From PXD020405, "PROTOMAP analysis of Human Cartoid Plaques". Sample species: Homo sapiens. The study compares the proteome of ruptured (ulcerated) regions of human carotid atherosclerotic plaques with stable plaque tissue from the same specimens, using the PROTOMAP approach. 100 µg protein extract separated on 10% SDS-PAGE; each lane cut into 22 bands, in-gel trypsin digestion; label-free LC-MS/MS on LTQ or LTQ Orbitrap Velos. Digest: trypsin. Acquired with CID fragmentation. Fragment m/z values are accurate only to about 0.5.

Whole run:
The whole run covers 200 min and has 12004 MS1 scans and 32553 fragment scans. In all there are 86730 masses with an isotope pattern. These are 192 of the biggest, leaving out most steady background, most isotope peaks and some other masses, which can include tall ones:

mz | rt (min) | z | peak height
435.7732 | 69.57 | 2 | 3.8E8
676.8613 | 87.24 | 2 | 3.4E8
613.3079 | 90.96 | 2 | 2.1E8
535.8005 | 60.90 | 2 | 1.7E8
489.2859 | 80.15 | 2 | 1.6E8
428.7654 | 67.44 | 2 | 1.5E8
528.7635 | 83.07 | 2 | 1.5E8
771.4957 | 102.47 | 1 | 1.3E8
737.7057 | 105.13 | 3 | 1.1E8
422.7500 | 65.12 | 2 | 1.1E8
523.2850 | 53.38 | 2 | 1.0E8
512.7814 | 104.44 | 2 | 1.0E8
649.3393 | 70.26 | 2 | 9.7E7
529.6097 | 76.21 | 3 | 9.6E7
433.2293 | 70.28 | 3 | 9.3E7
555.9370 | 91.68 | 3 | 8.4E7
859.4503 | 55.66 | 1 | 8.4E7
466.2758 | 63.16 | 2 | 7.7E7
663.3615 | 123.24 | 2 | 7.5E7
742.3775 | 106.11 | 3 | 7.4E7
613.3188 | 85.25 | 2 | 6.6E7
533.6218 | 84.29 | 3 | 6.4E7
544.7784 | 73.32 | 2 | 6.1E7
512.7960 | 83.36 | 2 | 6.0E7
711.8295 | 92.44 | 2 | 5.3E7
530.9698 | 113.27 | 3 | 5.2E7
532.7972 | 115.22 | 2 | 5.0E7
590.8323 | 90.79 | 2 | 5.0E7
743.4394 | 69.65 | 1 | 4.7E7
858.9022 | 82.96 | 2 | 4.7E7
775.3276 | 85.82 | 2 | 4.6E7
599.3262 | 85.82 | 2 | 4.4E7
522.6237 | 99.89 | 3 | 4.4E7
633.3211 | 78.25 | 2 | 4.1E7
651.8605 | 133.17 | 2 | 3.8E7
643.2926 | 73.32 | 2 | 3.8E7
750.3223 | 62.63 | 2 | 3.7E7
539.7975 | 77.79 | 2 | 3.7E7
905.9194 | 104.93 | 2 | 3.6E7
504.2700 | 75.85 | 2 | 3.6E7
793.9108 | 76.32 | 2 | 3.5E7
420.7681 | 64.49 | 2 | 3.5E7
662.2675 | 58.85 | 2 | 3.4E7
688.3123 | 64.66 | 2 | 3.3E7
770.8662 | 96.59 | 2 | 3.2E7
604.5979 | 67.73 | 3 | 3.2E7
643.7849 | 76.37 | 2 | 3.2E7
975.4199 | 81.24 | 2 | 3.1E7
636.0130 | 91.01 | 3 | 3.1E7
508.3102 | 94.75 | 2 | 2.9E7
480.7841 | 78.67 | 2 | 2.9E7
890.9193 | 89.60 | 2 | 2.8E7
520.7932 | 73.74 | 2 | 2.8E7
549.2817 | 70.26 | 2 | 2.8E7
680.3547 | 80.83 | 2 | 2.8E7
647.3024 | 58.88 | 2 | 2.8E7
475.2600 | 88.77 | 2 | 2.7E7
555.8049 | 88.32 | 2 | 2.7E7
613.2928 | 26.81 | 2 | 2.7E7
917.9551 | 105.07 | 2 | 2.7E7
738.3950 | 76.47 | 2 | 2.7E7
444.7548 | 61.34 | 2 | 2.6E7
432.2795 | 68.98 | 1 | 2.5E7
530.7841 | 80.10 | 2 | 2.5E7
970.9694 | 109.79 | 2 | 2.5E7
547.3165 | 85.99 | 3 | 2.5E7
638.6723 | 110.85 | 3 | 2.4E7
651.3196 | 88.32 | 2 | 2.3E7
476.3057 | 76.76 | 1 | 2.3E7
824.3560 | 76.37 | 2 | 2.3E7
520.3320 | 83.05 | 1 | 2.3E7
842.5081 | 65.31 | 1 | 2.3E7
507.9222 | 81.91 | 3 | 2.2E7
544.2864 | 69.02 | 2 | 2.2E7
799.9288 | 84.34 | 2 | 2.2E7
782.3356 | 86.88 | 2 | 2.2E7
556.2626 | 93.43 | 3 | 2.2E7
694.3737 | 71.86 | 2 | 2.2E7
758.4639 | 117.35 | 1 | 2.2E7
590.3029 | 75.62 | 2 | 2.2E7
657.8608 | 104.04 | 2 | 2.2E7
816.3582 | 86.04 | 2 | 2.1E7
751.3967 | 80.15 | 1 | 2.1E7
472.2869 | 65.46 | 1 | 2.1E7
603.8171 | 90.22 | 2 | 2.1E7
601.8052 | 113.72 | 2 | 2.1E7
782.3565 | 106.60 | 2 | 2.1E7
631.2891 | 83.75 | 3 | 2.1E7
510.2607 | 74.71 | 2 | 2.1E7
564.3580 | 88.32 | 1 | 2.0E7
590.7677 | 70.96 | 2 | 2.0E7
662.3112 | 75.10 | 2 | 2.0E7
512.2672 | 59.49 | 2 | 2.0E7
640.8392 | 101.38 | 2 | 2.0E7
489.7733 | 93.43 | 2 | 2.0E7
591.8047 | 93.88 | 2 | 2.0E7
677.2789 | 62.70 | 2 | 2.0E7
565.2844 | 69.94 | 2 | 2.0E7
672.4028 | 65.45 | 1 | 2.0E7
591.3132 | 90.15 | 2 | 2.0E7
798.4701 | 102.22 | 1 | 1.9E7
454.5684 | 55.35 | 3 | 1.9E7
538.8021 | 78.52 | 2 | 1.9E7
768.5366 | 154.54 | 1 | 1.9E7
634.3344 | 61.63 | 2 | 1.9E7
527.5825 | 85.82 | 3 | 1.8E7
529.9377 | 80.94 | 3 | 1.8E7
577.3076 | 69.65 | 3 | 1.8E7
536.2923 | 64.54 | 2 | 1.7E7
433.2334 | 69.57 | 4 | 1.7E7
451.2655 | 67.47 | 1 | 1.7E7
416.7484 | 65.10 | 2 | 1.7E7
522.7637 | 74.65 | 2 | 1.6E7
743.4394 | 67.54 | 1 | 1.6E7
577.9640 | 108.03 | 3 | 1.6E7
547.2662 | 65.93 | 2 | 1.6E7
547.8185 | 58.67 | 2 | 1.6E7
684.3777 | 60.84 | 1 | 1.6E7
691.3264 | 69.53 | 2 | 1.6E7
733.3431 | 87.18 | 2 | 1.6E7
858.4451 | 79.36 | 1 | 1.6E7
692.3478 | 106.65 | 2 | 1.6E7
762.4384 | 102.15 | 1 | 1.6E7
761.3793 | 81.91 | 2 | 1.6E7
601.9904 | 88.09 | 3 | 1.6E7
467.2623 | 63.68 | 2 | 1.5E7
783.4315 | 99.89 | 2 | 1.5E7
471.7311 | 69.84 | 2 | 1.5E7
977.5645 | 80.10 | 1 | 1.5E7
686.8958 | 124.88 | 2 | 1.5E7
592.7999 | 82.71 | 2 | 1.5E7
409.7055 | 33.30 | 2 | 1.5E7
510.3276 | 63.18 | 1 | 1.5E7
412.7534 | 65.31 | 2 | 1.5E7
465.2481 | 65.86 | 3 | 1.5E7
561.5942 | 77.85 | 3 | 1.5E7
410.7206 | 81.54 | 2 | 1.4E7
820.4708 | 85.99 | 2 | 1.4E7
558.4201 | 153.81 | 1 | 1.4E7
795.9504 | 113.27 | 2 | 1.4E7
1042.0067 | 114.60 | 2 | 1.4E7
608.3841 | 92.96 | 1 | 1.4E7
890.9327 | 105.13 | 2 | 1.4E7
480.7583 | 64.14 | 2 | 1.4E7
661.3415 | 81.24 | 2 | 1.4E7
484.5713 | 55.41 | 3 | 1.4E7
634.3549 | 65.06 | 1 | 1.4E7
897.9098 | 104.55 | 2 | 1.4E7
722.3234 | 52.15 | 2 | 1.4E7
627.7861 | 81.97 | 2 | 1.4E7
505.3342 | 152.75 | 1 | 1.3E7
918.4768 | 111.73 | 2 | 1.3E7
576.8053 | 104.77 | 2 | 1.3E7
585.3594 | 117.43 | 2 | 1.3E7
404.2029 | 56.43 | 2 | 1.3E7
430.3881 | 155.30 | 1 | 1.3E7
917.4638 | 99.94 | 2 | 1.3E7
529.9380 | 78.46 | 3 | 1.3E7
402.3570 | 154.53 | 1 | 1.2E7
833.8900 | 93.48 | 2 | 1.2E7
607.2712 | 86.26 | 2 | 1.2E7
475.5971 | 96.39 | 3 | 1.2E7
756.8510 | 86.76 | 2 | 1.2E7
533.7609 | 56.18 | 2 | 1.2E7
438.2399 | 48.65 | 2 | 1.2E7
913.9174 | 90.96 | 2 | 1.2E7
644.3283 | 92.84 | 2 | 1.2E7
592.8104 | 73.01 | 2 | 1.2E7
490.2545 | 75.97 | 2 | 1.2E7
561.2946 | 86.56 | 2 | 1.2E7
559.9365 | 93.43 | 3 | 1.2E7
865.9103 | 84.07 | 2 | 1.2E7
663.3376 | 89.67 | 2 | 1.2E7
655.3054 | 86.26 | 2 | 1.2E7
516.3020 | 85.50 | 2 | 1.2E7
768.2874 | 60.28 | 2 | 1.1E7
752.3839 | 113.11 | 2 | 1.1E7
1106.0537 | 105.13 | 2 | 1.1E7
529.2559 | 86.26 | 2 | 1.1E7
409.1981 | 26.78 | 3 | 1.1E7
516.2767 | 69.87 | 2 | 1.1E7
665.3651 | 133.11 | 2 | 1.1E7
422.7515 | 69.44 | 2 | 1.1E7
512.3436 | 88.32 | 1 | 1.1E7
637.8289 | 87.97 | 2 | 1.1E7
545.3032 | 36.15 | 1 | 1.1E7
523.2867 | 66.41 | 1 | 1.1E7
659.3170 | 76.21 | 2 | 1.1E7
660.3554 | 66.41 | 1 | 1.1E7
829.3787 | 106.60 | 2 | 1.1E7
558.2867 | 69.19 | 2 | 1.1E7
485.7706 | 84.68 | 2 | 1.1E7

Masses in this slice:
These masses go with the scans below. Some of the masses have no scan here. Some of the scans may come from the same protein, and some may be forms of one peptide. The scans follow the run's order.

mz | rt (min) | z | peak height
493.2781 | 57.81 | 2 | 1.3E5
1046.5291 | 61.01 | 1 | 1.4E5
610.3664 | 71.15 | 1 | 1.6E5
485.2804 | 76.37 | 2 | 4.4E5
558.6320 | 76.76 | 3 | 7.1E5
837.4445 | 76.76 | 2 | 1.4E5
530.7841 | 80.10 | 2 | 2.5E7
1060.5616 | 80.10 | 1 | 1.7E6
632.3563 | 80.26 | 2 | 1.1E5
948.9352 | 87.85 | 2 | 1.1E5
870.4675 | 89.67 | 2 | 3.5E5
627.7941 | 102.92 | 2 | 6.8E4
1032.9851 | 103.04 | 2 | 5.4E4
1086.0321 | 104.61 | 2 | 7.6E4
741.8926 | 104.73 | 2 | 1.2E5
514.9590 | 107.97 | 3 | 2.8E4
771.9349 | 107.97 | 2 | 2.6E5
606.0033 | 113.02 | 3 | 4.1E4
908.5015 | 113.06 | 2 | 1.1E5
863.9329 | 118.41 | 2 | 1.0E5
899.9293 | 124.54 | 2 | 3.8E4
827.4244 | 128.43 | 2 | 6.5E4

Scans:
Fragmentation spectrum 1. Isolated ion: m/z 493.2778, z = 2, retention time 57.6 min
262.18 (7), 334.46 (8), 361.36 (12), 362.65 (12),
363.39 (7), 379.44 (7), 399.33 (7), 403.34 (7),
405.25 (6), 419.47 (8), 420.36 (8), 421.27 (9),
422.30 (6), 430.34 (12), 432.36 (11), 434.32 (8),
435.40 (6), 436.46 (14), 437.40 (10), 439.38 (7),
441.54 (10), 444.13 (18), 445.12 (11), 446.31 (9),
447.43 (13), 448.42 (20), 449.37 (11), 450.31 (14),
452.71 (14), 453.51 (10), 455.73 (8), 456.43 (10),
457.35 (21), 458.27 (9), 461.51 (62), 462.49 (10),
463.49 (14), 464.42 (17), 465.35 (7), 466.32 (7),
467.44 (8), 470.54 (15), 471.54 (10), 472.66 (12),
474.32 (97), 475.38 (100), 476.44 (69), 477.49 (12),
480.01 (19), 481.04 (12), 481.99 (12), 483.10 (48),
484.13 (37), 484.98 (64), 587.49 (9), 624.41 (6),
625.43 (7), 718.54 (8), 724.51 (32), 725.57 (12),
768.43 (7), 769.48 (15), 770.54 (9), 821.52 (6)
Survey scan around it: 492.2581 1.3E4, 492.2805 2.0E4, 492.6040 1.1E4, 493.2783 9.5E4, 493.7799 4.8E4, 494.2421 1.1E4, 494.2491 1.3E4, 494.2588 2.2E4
Hits: {"NM[+15.9949]HLLTLK": "confident, 99%"}
Matched peaks:
361.36  y3
474.32  y4
587.49  y5
724.51  y6
436.46  y7++
262.18  b2
399.33  b3
625.43  b5
457.35  y4-NH3
821.52  b7-H2O
725.57  y6 M+1

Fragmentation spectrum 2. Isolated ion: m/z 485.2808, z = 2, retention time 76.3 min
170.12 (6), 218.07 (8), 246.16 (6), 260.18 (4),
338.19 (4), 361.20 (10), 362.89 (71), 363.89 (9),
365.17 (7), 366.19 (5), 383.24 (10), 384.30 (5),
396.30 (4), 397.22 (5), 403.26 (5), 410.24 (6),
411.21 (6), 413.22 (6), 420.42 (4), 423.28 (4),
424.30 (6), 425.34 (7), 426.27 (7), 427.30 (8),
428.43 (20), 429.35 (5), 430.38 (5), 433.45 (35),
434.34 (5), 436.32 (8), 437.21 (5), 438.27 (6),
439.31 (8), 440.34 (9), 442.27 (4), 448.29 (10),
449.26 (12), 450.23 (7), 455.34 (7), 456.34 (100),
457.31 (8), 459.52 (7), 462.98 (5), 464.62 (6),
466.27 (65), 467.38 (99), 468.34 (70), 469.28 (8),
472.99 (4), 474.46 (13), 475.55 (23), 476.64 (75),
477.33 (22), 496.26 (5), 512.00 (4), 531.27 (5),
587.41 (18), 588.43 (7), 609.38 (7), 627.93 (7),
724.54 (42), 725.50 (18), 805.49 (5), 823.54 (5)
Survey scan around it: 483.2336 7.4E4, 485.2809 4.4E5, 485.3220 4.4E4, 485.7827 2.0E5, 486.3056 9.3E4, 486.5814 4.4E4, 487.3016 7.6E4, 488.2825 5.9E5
Compared with scan 1, this peptide measures about 15.99 Da lighter. Shared peaks include that scan's y3, y4, y5 and y6. Shifted by that mass, divided by the ion's charge: scan 1's b2 to 246.16, b3 to 383.24, b5 to 609.38, y7++ to 428.43.
Hits: {"NMHLLTLK": "confident, 99%"}
Matched peaks:
260.18  y2
361.20  y3
474.46  y4
587.41  y5
724.54  y6
362.89  y6++
428.43  y7++
246.16  b2
383.24  b3
496.26  b4
609.38  b5
823.54  b7
365.17  b3-H2O
805.49  b7-H2O
218.07  a2
476.64  precursor-H2O++
588.43  y5 M+1
725.50  y6 M+1

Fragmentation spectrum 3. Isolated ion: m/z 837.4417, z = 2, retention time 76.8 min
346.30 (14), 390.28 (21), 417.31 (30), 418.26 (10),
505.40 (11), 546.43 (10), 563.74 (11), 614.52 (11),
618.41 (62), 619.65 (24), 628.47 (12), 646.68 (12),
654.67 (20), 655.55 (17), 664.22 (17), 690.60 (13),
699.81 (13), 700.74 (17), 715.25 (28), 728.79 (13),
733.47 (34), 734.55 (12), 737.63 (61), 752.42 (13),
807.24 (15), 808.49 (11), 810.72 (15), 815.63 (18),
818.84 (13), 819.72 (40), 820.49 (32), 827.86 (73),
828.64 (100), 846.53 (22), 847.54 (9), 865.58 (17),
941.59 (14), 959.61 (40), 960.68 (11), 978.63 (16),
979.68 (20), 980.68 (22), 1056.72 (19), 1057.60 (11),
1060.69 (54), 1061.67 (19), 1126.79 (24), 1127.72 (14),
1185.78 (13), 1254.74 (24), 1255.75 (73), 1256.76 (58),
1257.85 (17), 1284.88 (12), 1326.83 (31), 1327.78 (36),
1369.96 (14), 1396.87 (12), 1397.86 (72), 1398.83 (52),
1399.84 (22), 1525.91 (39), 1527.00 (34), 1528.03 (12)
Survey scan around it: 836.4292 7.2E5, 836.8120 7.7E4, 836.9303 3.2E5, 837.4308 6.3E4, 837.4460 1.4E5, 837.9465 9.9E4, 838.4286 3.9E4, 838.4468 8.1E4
Hits: {"TVGNNKTLLDIDNTR": "confident, 99%"}
Matched peaks:
390.28  y3
505.40  y4
618.41  y5
733.47  y6
846.53  y7
959.61  y8
1060.69  y9
737.63  y13++
614.52  b6
941.59  b9
1056.72  b10
1284.88  b12 or y11-H2O
828.64  precursor-H2O++
734.55  y6 M+1
847.54  y7 M+1
960.68  y8 M+1
1057.60  b10 M+1
1061.67  y9 M+1

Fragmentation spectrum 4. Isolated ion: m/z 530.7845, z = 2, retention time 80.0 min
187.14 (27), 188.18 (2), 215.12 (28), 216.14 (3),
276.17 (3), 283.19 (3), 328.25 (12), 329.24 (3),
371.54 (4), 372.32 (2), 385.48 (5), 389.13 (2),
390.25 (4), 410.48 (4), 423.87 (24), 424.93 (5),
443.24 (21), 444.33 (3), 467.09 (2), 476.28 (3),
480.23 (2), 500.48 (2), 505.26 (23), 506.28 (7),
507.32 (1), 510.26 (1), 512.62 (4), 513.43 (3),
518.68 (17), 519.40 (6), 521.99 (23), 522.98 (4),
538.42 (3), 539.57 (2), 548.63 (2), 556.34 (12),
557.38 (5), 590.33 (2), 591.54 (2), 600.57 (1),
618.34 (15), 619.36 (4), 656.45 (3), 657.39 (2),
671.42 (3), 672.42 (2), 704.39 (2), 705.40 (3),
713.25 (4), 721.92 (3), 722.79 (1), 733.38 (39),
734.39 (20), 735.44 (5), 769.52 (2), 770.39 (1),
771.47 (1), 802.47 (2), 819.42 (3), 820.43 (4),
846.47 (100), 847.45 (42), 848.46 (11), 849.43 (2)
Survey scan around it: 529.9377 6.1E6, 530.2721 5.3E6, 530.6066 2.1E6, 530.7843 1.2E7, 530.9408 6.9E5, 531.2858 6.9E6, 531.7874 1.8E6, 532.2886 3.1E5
Against scan 3, the neutral mass is about 613.31 Da lighter. Recurring here: scan 3's y3, y4, y5, y6 and y7. Shifted by that mass: that scan's b9 to 328.25 (b3 here), b10 to 443.24 (b4 here).
Hits: {"TLLDIDNTR": "confident, 99%"}
Matched peaks:
276.17  y2
390.25  y3
505.26  y4
618.34  y5
733.38  y6
846.47  y7
423.87  y7++
215.12  b2
328.25  b3
443.24  b4
556.34  b5
671.42  b6
538.42  b5-H2O
187.14  a2
521.99  precursor-H2O++
444.33  b4 M+1
506.28  y4 M+1
557.38  b5 M+1
619.36  y5 M+1
672.42  b6 M+1
734.39  y6 M+1
847.45  y7 M+1

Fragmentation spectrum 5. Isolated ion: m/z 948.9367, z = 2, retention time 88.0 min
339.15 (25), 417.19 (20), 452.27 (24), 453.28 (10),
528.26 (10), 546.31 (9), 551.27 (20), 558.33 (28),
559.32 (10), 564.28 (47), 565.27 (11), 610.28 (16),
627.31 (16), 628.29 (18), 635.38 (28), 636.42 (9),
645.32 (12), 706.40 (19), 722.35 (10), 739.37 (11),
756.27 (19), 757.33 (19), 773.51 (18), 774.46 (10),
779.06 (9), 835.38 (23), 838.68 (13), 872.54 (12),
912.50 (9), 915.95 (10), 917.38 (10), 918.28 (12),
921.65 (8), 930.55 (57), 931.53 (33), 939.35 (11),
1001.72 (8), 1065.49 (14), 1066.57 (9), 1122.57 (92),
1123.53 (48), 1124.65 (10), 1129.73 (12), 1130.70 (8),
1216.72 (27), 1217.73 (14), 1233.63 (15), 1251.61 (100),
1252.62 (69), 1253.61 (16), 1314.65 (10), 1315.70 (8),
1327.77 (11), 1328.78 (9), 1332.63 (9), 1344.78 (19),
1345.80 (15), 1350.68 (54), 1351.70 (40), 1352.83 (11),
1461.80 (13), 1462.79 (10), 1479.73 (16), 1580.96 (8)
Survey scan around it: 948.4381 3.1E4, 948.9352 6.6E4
Hits: {"M[+15.9949]E[+14.0157]QYANNLEELVEER": "doubtful, 25%", "SWNEKQC[+57.0215]RQNMWTK via the M+1 peak": "doubtful, 10%", "something else": "leaning, 65%"}
Different peptides fit this precursor.
Matched peaks for the leading candidate:
645.32  y5
452.27  y7++
627.31  y5-H2O
628.29  y5-NH3
564.28  b4-H2O
635.38  b5-H2O
739.37  a6
636.42  b5-H2O M+1

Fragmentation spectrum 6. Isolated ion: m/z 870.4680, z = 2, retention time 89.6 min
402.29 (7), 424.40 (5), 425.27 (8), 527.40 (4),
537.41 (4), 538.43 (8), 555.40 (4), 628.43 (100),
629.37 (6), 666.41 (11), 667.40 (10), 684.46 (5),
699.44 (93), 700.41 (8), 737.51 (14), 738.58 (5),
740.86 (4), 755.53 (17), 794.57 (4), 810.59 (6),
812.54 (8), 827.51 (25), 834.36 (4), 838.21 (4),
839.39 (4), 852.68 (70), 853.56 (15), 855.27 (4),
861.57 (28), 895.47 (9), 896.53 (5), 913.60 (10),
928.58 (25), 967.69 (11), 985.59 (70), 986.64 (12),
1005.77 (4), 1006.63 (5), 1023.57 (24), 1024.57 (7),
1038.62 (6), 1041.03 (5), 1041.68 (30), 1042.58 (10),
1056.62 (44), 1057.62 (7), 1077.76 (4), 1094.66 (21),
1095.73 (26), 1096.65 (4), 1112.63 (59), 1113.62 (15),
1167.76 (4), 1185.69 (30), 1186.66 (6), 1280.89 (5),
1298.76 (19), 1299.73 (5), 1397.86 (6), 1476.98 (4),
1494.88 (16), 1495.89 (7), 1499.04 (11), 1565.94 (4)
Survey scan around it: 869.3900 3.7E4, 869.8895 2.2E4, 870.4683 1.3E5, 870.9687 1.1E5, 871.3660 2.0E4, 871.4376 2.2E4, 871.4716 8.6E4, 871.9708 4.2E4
Hits: {"QITVLEAGTQAPEGVAR": "confident, 99%"}
Matched peaks:
402.29  y4
628.43  y6
699.44  y7
827.51  y8
928.58  y9
985.59  y10
1056.62  y11
1185.69  y12
1298.76  y13
1397.86  y14
1499.04  y15
555.40  b5
684.46  b6
755.53  b7
812.54  b8
913.60  b9
1041.68  b10
1112.63  b11
1494.88  b15
1565.94  b16
810.59  y8-NH3
1038.62  y11-H2O
1167.76  y12-H2O
1280.89  y13-H2O
424.40  b4-H2O
425.27  b4-NH3
537.41  b5-H2O
538.43  b5-NH3
666.41  b6-H2O
737.51  b7-H2O
794.57  b8-H2O
895.47  b9-H2O
1023.57  b10-H2O
1094.66  b11-H2O
1095.73  b11-NH3
1476.98  b15-H2O
527.40  a5
861.57  precursor-H2O++
629.37  y6 M+1
700.41  y7 M+1
986.64  y10 M+1
1042.58  b10 M+1
1057.62  y11 M+1
1096.65  b11-NH3 M+1
1113.62  b11 M+1
1186.66  y12 M+1
1299.73  y13 M+1
1495.89  b15 M+1

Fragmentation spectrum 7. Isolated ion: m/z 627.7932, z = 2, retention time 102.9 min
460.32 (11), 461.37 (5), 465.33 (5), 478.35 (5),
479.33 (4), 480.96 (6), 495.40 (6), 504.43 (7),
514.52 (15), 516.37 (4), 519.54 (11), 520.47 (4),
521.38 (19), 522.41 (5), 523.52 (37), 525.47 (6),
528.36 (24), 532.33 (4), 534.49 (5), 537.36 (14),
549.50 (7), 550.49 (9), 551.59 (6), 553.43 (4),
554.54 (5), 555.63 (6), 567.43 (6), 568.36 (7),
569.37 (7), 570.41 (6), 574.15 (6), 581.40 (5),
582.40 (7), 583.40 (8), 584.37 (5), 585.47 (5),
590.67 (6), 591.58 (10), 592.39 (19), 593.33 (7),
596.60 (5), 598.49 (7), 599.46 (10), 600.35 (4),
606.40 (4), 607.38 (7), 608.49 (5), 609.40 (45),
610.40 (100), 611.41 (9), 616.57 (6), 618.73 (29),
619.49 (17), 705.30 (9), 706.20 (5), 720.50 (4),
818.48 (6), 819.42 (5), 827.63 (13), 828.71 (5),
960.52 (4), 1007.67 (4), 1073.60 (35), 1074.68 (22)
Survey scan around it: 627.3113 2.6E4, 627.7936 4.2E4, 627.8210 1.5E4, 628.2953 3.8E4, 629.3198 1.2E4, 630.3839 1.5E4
Hits: {"GFTMIGEHSIY": "confident, 99%"}
Matched peaks:
519.54  y4
705.30  y6
818.48  y7
599.46  y10++
550.49  b5
607.38  b6
960.52  b9
1073.60  b10
537.36  b10++
532.33  b5-H2O
618.73  precursor-H2O++
520.47  y4 M+1
706.20  y6 M+1
1074.68  b10 M+1

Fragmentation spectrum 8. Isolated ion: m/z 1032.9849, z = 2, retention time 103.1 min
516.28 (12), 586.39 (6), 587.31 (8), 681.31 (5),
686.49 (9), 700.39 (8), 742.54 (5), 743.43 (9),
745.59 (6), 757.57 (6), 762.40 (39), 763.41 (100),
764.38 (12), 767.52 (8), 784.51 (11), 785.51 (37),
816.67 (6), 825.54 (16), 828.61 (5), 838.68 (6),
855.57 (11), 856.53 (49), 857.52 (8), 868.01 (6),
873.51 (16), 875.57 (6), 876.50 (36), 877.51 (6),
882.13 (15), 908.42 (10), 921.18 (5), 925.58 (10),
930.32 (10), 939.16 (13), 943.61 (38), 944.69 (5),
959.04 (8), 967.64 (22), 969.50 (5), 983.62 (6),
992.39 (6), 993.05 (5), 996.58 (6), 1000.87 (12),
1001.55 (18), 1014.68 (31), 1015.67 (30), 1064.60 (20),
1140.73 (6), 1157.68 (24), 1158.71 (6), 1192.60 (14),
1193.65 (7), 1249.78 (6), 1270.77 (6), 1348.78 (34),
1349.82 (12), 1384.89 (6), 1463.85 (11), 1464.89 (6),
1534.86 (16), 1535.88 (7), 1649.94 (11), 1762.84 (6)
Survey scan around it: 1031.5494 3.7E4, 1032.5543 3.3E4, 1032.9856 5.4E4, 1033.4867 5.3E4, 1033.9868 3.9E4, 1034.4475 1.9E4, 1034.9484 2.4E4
Hits: {"FEM[+15.9949]EQNLRQGVDADINGL": "confident, 99%"}
Matched peaks:
873.51  y9
1001.55  y10
1157.68  y11
1270.77  y12
1384.89  y13
681.31  b5
908.42  b7
1064.60  b8
1192.60  b9
1249.78  b10
1348.78  b11
1463.85  b12
1534.86  b13
1649.94  b14
825.54  b14++
1762.84  b15
882.13  b15++
939.16  b16++
967.64  b17++
700.39  y7-NH3
855.57  y9-H2O
856.53  y9-NH3
983.62  y10-H2O
1140.73  y11-NH3
857.52  y9-NH3 M+1
1158.71  y11 M+1
1193.65  b9 M+1
1349.82  b11 M+1
1464.89  b12 M+1
1535.88  b13 M+1

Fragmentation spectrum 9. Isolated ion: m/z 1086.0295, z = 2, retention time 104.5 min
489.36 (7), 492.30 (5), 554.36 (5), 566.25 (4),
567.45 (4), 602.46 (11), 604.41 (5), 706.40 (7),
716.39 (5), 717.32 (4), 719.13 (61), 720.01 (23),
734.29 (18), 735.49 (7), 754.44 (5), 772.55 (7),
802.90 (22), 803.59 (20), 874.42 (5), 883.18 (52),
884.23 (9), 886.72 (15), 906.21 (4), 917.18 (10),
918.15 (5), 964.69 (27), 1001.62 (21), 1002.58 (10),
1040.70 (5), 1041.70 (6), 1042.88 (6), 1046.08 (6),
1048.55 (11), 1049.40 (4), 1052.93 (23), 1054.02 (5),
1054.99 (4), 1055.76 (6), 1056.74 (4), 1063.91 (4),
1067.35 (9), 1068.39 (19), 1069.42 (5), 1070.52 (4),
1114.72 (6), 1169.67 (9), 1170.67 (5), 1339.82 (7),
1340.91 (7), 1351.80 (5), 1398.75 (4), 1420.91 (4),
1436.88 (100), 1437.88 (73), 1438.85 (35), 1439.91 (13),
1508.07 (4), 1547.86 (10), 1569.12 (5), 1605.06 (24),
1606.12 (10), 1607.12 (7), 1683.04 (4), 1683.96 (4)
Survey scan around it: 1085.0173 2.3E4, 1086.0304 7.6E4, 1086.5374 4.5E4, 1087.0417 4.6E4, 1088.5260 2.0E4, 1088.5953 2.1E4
Hits: {"EIYC[+57.0215]PAPPQIDNGIIQGER via the M+1 peak": "fairly confident, 90%"}
Matched peaks:
489.36  y4
602.46  y5
772.55  y7
886.72  y8
1001.62  y9
1114.72  y10
1339.82  y12
1436.88  y13
719.13  y13++
1605.06  y15
802.90  y15++
883.18  y16++
964.69  y17++
566.25  b4
734.29  b6
1169.67  b10
1398.75  b12
716.39  b6-H2O
706.40  a6
1002.58  y9 M+1
1170.67  b10 M+1
1340.91  y12 M+1
1437.88  y13 M+1
1606.12  y15 M+1

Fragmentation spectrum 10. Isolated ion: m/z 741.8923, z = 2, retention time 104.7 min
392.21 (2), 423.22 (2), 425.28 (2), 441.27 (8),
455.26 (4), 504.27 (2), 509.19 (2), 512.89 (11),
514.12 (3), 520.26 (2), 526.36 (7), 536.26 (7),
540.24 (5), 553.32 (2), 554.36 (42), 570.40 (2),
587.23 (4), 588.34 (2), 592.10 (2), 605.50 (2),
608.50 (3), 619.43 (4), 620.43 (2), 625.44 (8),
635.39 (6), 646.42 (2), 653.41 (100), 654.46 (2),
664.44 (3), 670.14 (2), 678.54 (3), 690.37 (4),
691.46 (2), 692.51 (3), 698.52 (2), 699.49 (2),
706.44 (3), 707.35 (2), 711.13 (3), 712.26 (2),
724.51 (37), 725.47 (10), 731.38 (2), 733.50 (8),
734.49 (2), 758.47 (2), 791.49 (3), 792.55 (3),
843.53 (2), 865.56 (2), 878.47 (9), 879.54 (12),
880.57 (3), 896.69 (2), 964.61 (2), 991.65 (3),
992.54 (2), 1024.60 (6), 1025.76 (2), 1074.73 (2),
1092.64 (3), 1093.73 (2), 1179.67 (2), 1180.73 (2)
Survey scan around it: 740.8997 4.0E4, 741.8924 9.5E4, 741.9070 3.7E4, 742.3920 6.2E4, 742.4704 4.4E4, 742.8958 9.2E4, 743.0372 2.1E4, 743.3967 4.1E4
Hits: {"GVFSTISTAVQSTGK": "fairly confident, 90%"}
Matched peaks:
392.21  y4
520.26  y5
619.43  y6
690.37  y7
791.49  y8
878.47  y9
991.65  y10
1092.64  y11
605.50  b6
692.51  b7
620.43  y6 M+1
691.46  y7 M+1
1093.73  y11 M+1

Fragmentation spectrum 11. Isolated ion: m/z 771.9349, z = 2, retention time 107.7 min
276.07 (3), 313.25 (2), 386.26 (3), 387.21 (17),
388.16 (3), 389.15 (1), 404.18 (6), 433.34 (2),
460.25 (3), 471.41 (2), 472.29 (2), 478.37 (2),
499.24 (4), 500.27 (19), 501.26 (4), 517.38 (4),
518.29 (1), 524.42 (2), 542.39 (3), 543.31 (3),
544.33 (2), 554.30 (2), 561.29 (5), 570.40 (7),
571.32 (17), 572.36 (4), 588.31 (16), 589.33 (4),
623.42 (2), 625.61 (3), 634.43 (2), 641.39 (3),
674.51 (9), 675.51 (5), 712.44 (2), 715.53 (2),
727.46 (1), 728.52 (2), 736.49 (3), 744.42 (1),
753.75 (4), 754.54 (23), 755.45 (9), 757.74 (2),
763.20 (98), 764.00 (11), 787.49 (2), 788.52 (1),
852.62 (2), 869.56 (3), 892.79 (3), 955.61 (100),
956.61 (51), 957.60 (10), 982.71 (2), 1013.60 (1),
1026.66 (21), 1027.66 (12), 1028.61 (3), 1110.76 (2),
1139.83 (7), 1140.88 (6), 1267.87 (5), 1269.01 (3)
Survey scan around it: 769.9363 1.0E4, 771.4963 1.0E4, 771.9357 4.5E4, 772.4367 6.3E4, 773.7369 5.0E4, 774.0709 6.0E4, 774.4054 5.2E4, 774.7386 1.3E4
Hits: {"QFQLAPAILQGQTK": "confident, 99%"}
Matched peaks:
433.34  y4
561.29  y5
674.51  y6
787.49  y7
955.61  y9
478.37  y9++
1026.66  y10
1139.83  y11
276.07  b2
404.18  b3
517.38  b4
588.31  b5
869.56  b8
982.71  b9
386.26  b3-H2O
387.21  b3-NH3
499.24  b4-H2O
500.27  b4-NH3
571.32  b5-NH3
728.52  a7
763.20  precursor-H2O++
388.16  b3-NH3 M+1
501.26  b4-NH3 M+1
518.29  b4 M+1
572.36  b5-NH3 M+1
589.33  b5 M+1
675.51  y6 M+1
788.52  y7 M+1
956.61  y9 M+1
1027.66  y10 M+1
1140.88  y11 M+1

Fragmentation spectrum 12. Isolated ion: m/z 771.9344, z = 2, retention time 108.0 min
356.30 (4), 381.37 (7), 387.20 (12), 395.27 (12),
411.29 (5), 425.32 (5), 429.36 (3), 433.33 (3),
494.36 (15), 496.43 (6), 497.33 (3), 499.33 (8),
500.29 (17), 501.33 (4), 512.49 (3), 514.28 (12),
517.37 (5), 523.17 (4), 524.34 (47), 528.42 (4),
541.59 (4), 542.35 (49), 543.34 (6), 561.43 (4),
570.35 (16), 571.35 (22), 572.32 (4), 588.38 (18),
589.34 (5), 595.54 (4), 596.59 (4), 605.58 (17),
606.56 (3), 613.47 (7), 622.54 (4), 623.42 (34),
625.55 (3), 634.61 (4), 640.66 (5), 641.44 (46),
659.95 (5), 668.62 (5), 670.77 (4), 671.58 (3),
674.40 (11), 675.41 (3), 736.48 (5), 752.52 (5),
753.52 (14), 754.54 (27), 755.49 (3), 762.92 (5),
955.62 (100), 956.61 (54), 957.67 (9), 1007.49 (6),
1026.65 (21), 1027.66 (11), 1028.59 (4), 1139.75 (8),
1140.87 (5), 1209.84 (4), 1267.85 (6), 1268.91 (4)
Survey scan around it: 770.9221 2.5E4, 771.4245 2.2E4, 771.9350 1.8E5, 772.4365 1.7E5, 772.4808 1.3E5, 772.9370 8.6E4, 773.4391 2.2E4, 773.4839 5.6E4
The same precursor as scan 11 and at about the same time. Shared peaks include scan 11's b4, b5, y4, y5, y6, y9 and y10.
Hits: {"QFQLAPAILQGQTK": "confident, 99%"}
Matched peaks:
433.33  y4
561.43  y5
674.40  y6
955.62  y9
1026.65  y10
514.28  y10++
634.61  y12++
517.37  b4
588.38  b5
387.20  b3-NH3
499.33  b4-H2O
500.29  b4-NH3
570.35  b5-H2O
571.35  b5-NH3
501.33  b4-NH3 M+1
572.32  b5-NH3 M+1
589.34  b5 M+1
675.41  y6 M+1
956.61  y9 M+1
1027.66  y10 M+1

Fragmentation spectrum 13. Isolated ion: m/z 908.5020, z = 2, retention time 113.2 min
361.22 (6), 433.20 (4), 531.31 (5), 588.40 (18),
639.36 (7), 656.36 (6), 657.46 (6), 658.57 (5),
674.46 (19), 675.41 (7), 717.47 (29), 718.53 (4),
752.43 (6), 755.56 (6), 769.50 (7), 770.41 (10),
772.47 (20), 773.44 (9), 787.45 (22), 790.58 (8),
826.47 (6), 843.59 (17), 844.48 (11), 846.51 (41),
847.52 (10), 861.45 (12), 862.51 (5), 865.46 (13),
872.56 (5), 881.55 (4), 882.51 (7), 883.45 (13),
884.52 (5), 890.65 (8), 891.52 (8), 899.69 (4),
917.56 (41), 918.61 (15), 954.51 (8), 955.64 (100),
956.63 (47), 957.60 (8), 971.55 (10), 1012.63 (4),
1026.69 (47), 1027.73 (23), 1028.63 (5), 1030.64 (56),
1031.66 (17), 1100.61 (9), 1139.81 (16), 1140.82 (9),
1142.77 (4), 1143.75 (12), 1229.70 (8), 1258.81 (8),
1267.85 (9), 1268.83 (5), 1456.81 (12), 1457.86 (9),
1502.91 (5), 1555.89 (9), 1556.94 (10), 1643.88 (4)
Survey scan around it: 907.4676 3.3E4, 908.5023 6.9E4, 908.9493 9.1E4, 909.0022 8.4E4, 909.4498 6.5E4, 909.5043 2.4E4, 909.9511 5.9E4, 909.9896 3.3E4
Against scan 11, the neutral mass is about 273.13 Da heavier. Shared peaks include scan 11's y4, y6, y7, y9, y10 and y11. Shifted by that mass: that scan's b4 to 790.58 (b7 here), b5 to 861.45 (b8 here), b8 to 1142.77 (b11 here).
Hits: {"SVSQFQLAPAILQGQTK": "confident, 99%"}
Matched peaks:
433.20  y4
674.46  y6
787.45  y7
955.64  y9
1026.69  y10
1139.81  y11
1267.85  y12
790.58  b7
861.45  b8
1142.77  b11
656.36  y6-H2O
769.50  y7-H2O
770.41  y7-NH3
531.31  b5-H2O
772.47  b7-H2O
843.59  b8-H2O
1012.63  b10-NH3
899.69  precursor-H2O++
675.41  y6 M+1
862.51  b8 M+1
956.63  y9 M+1
1027.73  y10 M+1
1140.82  y11 M+1
1268.83  y12 M+1

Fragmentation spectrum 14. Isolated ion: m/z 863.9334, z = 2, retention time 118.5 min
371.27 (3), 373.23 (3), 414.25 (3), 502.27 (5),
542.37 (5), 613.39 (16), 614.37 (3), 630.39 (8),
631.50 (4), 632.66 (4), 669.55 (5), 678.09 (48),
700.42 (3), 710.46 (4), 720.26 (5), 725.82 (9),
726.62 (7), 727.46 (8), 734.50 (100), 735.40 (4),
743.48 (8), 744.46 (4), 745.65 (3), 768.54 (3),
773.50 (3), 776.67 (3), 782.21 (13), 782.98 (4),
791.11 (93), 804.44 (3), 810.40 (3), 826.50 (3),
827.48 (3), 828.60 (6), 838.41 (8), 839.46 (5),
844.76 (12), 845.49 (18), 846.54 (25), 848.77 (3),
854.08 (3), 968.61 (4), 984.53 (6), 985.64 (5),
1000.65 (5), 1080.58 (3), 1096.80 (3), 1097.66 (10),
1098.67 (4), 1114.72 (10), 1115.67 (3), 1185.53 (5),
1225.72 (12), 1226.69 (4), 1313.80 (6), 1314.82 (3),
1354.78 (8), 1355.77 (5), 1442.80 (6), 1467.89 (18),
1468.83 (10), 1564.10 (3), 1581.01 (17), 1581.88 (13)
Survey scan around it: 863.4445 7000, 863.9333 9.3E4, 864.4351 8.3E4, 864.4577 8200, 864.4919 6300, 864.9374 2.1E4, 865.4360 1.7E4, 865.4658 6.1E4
Hits: {"GQVEQANQELQELIQ": "confident, 99%"}
Matched peaks:
373.23  y3
502.27  y4
630.39  y5
743.48  y6
1000.65  y8
1114.72  y9
1313.80  y11
1442.80  y12
414.25  b4
542.37  b5
613.39  b6
727.46  b7
984.53  b9
1097.66  b10
1225.72  b11
1354.78  b12
1467.89  b13
1581.01  b14
1096.80  y9-H2O
710.46  b7-NH3
838.41  b8-NH3
1080.58  b10-NH3
827.48  a8
614.37  b6 M+1
631.50  y5 M+1
744.46  y6 M+1
839.46  b8-NH3 M+1
1098.67  b10 M+1
1115.67  y9 M+1
1226.69  b11 M+1
1314.82  y11 M+1
1355.77  b12 M+1
1468.83  b13 M+1
1581.88  b14 M+1

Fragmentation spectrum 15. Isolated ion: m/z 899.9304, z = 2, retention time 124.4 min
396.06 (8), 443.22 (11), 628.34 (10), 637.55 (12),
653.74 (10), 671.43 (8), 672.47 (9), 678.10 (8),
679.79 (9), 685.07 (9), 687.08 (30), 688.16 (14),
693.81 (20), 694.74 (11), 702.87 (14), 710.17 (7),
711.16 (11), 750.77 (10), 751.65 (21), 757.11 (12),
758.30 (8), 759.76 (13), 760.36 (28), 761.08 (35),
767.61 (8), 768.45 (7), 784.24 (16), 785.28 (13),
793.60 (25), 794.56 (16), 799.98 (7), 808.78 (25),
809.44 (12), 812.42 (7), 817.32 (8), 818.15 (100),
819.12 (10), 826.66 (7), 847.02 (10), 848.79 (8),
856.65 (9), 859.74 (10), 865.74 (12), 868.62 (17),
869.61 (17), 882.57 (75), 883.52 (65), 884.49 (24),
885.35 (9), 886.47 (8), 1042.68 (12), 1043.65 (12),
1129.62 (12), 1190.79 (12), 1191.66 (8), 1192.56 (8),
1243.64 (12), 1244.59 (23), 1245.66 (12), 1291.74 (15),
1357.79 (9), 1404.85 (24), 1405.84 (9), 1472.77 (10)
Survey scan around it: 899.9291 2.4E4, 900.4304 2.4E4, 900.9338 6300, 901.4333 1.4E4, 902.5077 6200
Compared with scan 4, this peptide measures about 738.29 Da heavier. The peaks in common include scan 4's b4 and b6. Moved by the same mass: scan 4's y4 to 1243.64 (y10 here).
Hits: {"TLLDIDNTRM[+15.9949]TLDDF": "confident, 99%"}
Matched peaks:
396.06  y3
757.11  y6
1243.64  y10
443.22  b4
671.43  b6
1042.68  b9
817.32  b14++
767.61  b7-H2O
758.30  y6 M+1

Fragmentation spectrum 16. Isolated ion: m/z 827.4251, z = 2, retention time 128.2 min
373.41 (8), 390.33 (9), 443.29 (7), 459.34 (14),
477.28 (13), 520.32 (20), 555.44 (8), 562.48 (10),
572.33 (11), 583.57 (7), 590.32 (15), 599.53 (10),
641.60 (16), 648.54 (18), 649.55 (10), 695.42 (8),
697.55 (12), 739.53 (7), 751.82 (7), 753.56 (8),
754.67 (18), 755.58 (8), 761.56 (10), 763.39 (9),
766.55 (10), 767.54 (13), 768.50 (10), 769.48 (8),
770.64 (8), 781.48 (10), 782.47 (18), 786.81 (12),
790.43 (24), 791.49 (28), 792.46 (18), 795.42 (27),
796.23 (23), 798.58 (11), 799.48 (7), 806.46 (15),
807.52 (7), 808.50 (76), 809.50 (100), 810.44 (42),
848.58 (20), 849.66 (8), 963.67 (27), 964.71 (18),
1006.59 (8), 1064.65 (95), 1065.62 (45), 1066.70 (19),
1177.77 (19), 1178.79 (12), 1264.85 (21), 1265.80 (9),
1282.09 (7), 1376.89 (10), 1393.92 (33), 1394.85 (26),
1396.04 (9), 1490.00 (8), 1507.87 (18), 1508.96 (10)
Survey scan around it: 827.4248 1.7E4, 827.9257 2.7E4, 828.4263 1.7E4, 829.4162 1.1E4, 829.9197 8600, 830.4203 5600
Hits: {"LM[+15.9949]ESITDSLQM[+15.9949]LIK": "confident, 99%"}
Matched peaks:
373.41  y3
520.32  y4
648.54  y5
761.56  y6
848.58  y7
963.67  y8
1064.65  y9
1177.77  y10
1264.85  y11
1393.92  y12
697.55  y12++
390.33  b3
477.28  b4
590.32  b5
806.46  b7
1006.59  b9
1507.87  b13
459.34  b4-H2O
572.33  b5-H2O
1490.00  b13-H2O
562.48  a5
649.55  y5 M+1
807.52  b7 M+1
849.66  y7 M+1
964.71  y8 M+1
1065.62  y9 M+1
1178.79  y10 M+1
1265.80  y11 M+1
1508.96  b13 M+1

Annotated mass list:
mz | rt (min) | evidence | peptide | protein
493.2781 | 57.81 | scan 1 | NM[+15.9949]HLLTLK | MFAP4
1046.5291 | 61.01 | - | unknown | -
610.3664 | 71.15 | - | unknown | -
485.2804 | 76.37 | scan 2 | NMHLLTLK | MFAP4
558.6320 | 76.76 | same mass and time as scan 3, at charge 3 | TVGNNKTLLDIDNTR | KRT9 (or a close relative), a contaminant
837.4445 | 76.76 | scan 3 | TVGNNKTLLDIDNTR | KRT9 (or a close relative), a contaminant
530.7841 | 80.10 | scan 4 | TLLDIDNTR | KRT9 (or a close relative), a contaminant
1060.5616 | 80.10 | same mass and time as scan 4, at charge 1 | TLLDIDNTR | KRT9 (or a close relative), a contaminant
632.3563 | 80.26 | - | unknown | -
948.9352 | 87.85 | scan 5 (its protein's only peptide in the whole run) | M[+15.9949]E[+14.0157]QYANNLEELVEER (only a guess) | NPR1, if the peptide is right (rests on one peptide)
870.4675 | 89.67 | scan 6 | QITVLEAGTQAPEGVAR | CDK5RAP3
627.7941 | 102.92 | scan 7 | GFTMIGEHSIY | CD55
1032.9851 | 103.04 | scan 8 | FEM[+15.9949]EQNLRQGVDADINGL | KRT9 (or a close relative), a contaminant
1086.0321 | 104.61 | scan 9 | EIYC[+57.0215]PAPPQIDNGIIQGER via the M+1 peak | CD55
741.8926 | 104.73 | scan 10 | GVFSTISTAVQSTGK | FAM114A2
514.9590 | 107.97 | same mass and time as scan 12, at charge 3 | QFQLAPAILQGQTK | CDK5RAP3
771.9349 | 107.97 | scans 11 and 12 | QFQLAPAILQGQTK | CDK5RAP3
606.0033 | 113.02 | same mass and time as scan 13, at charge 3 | SVSQFQLAPAILQGQTK | CDK5RAP3
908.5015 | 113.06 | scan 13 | SVSQFQLAPAILQGQTK | CDK5RAP3
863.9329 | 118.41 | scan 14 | GQVEQANQELQELIQ | LAMB2
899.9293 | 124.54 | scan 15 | TLLDIDNTRM[+15.9949]TLDDF | KRT9 (or a close relative), a contaminant
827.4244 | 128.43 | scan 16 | LM[+15.9949]ESITDSLQM[+15.9949]LIK | SYNPO2

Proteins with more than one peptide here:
- Scans 3, 4, 8 and 15: 4 peptides of Keratin, type I cytoskeletal 9 (KRT9, P35527), a common contaminant. These scans cover residues 219-239 and 243-260 of its 623 residues.
- Scans 6, 11, 12 and 13: 3 peptides of CDK5 regulatory subunit-associated protein 3 (CDK5RAP3, Q96JB5). These scans cover residues 320-336 and 379-395 of its 506 residues.
- Scans 7 and 9: 2 peptides of Complement decay-accelerating factor (CD55, P08174). These scans cover residues 222-240 and 256-266 of its 381 residues.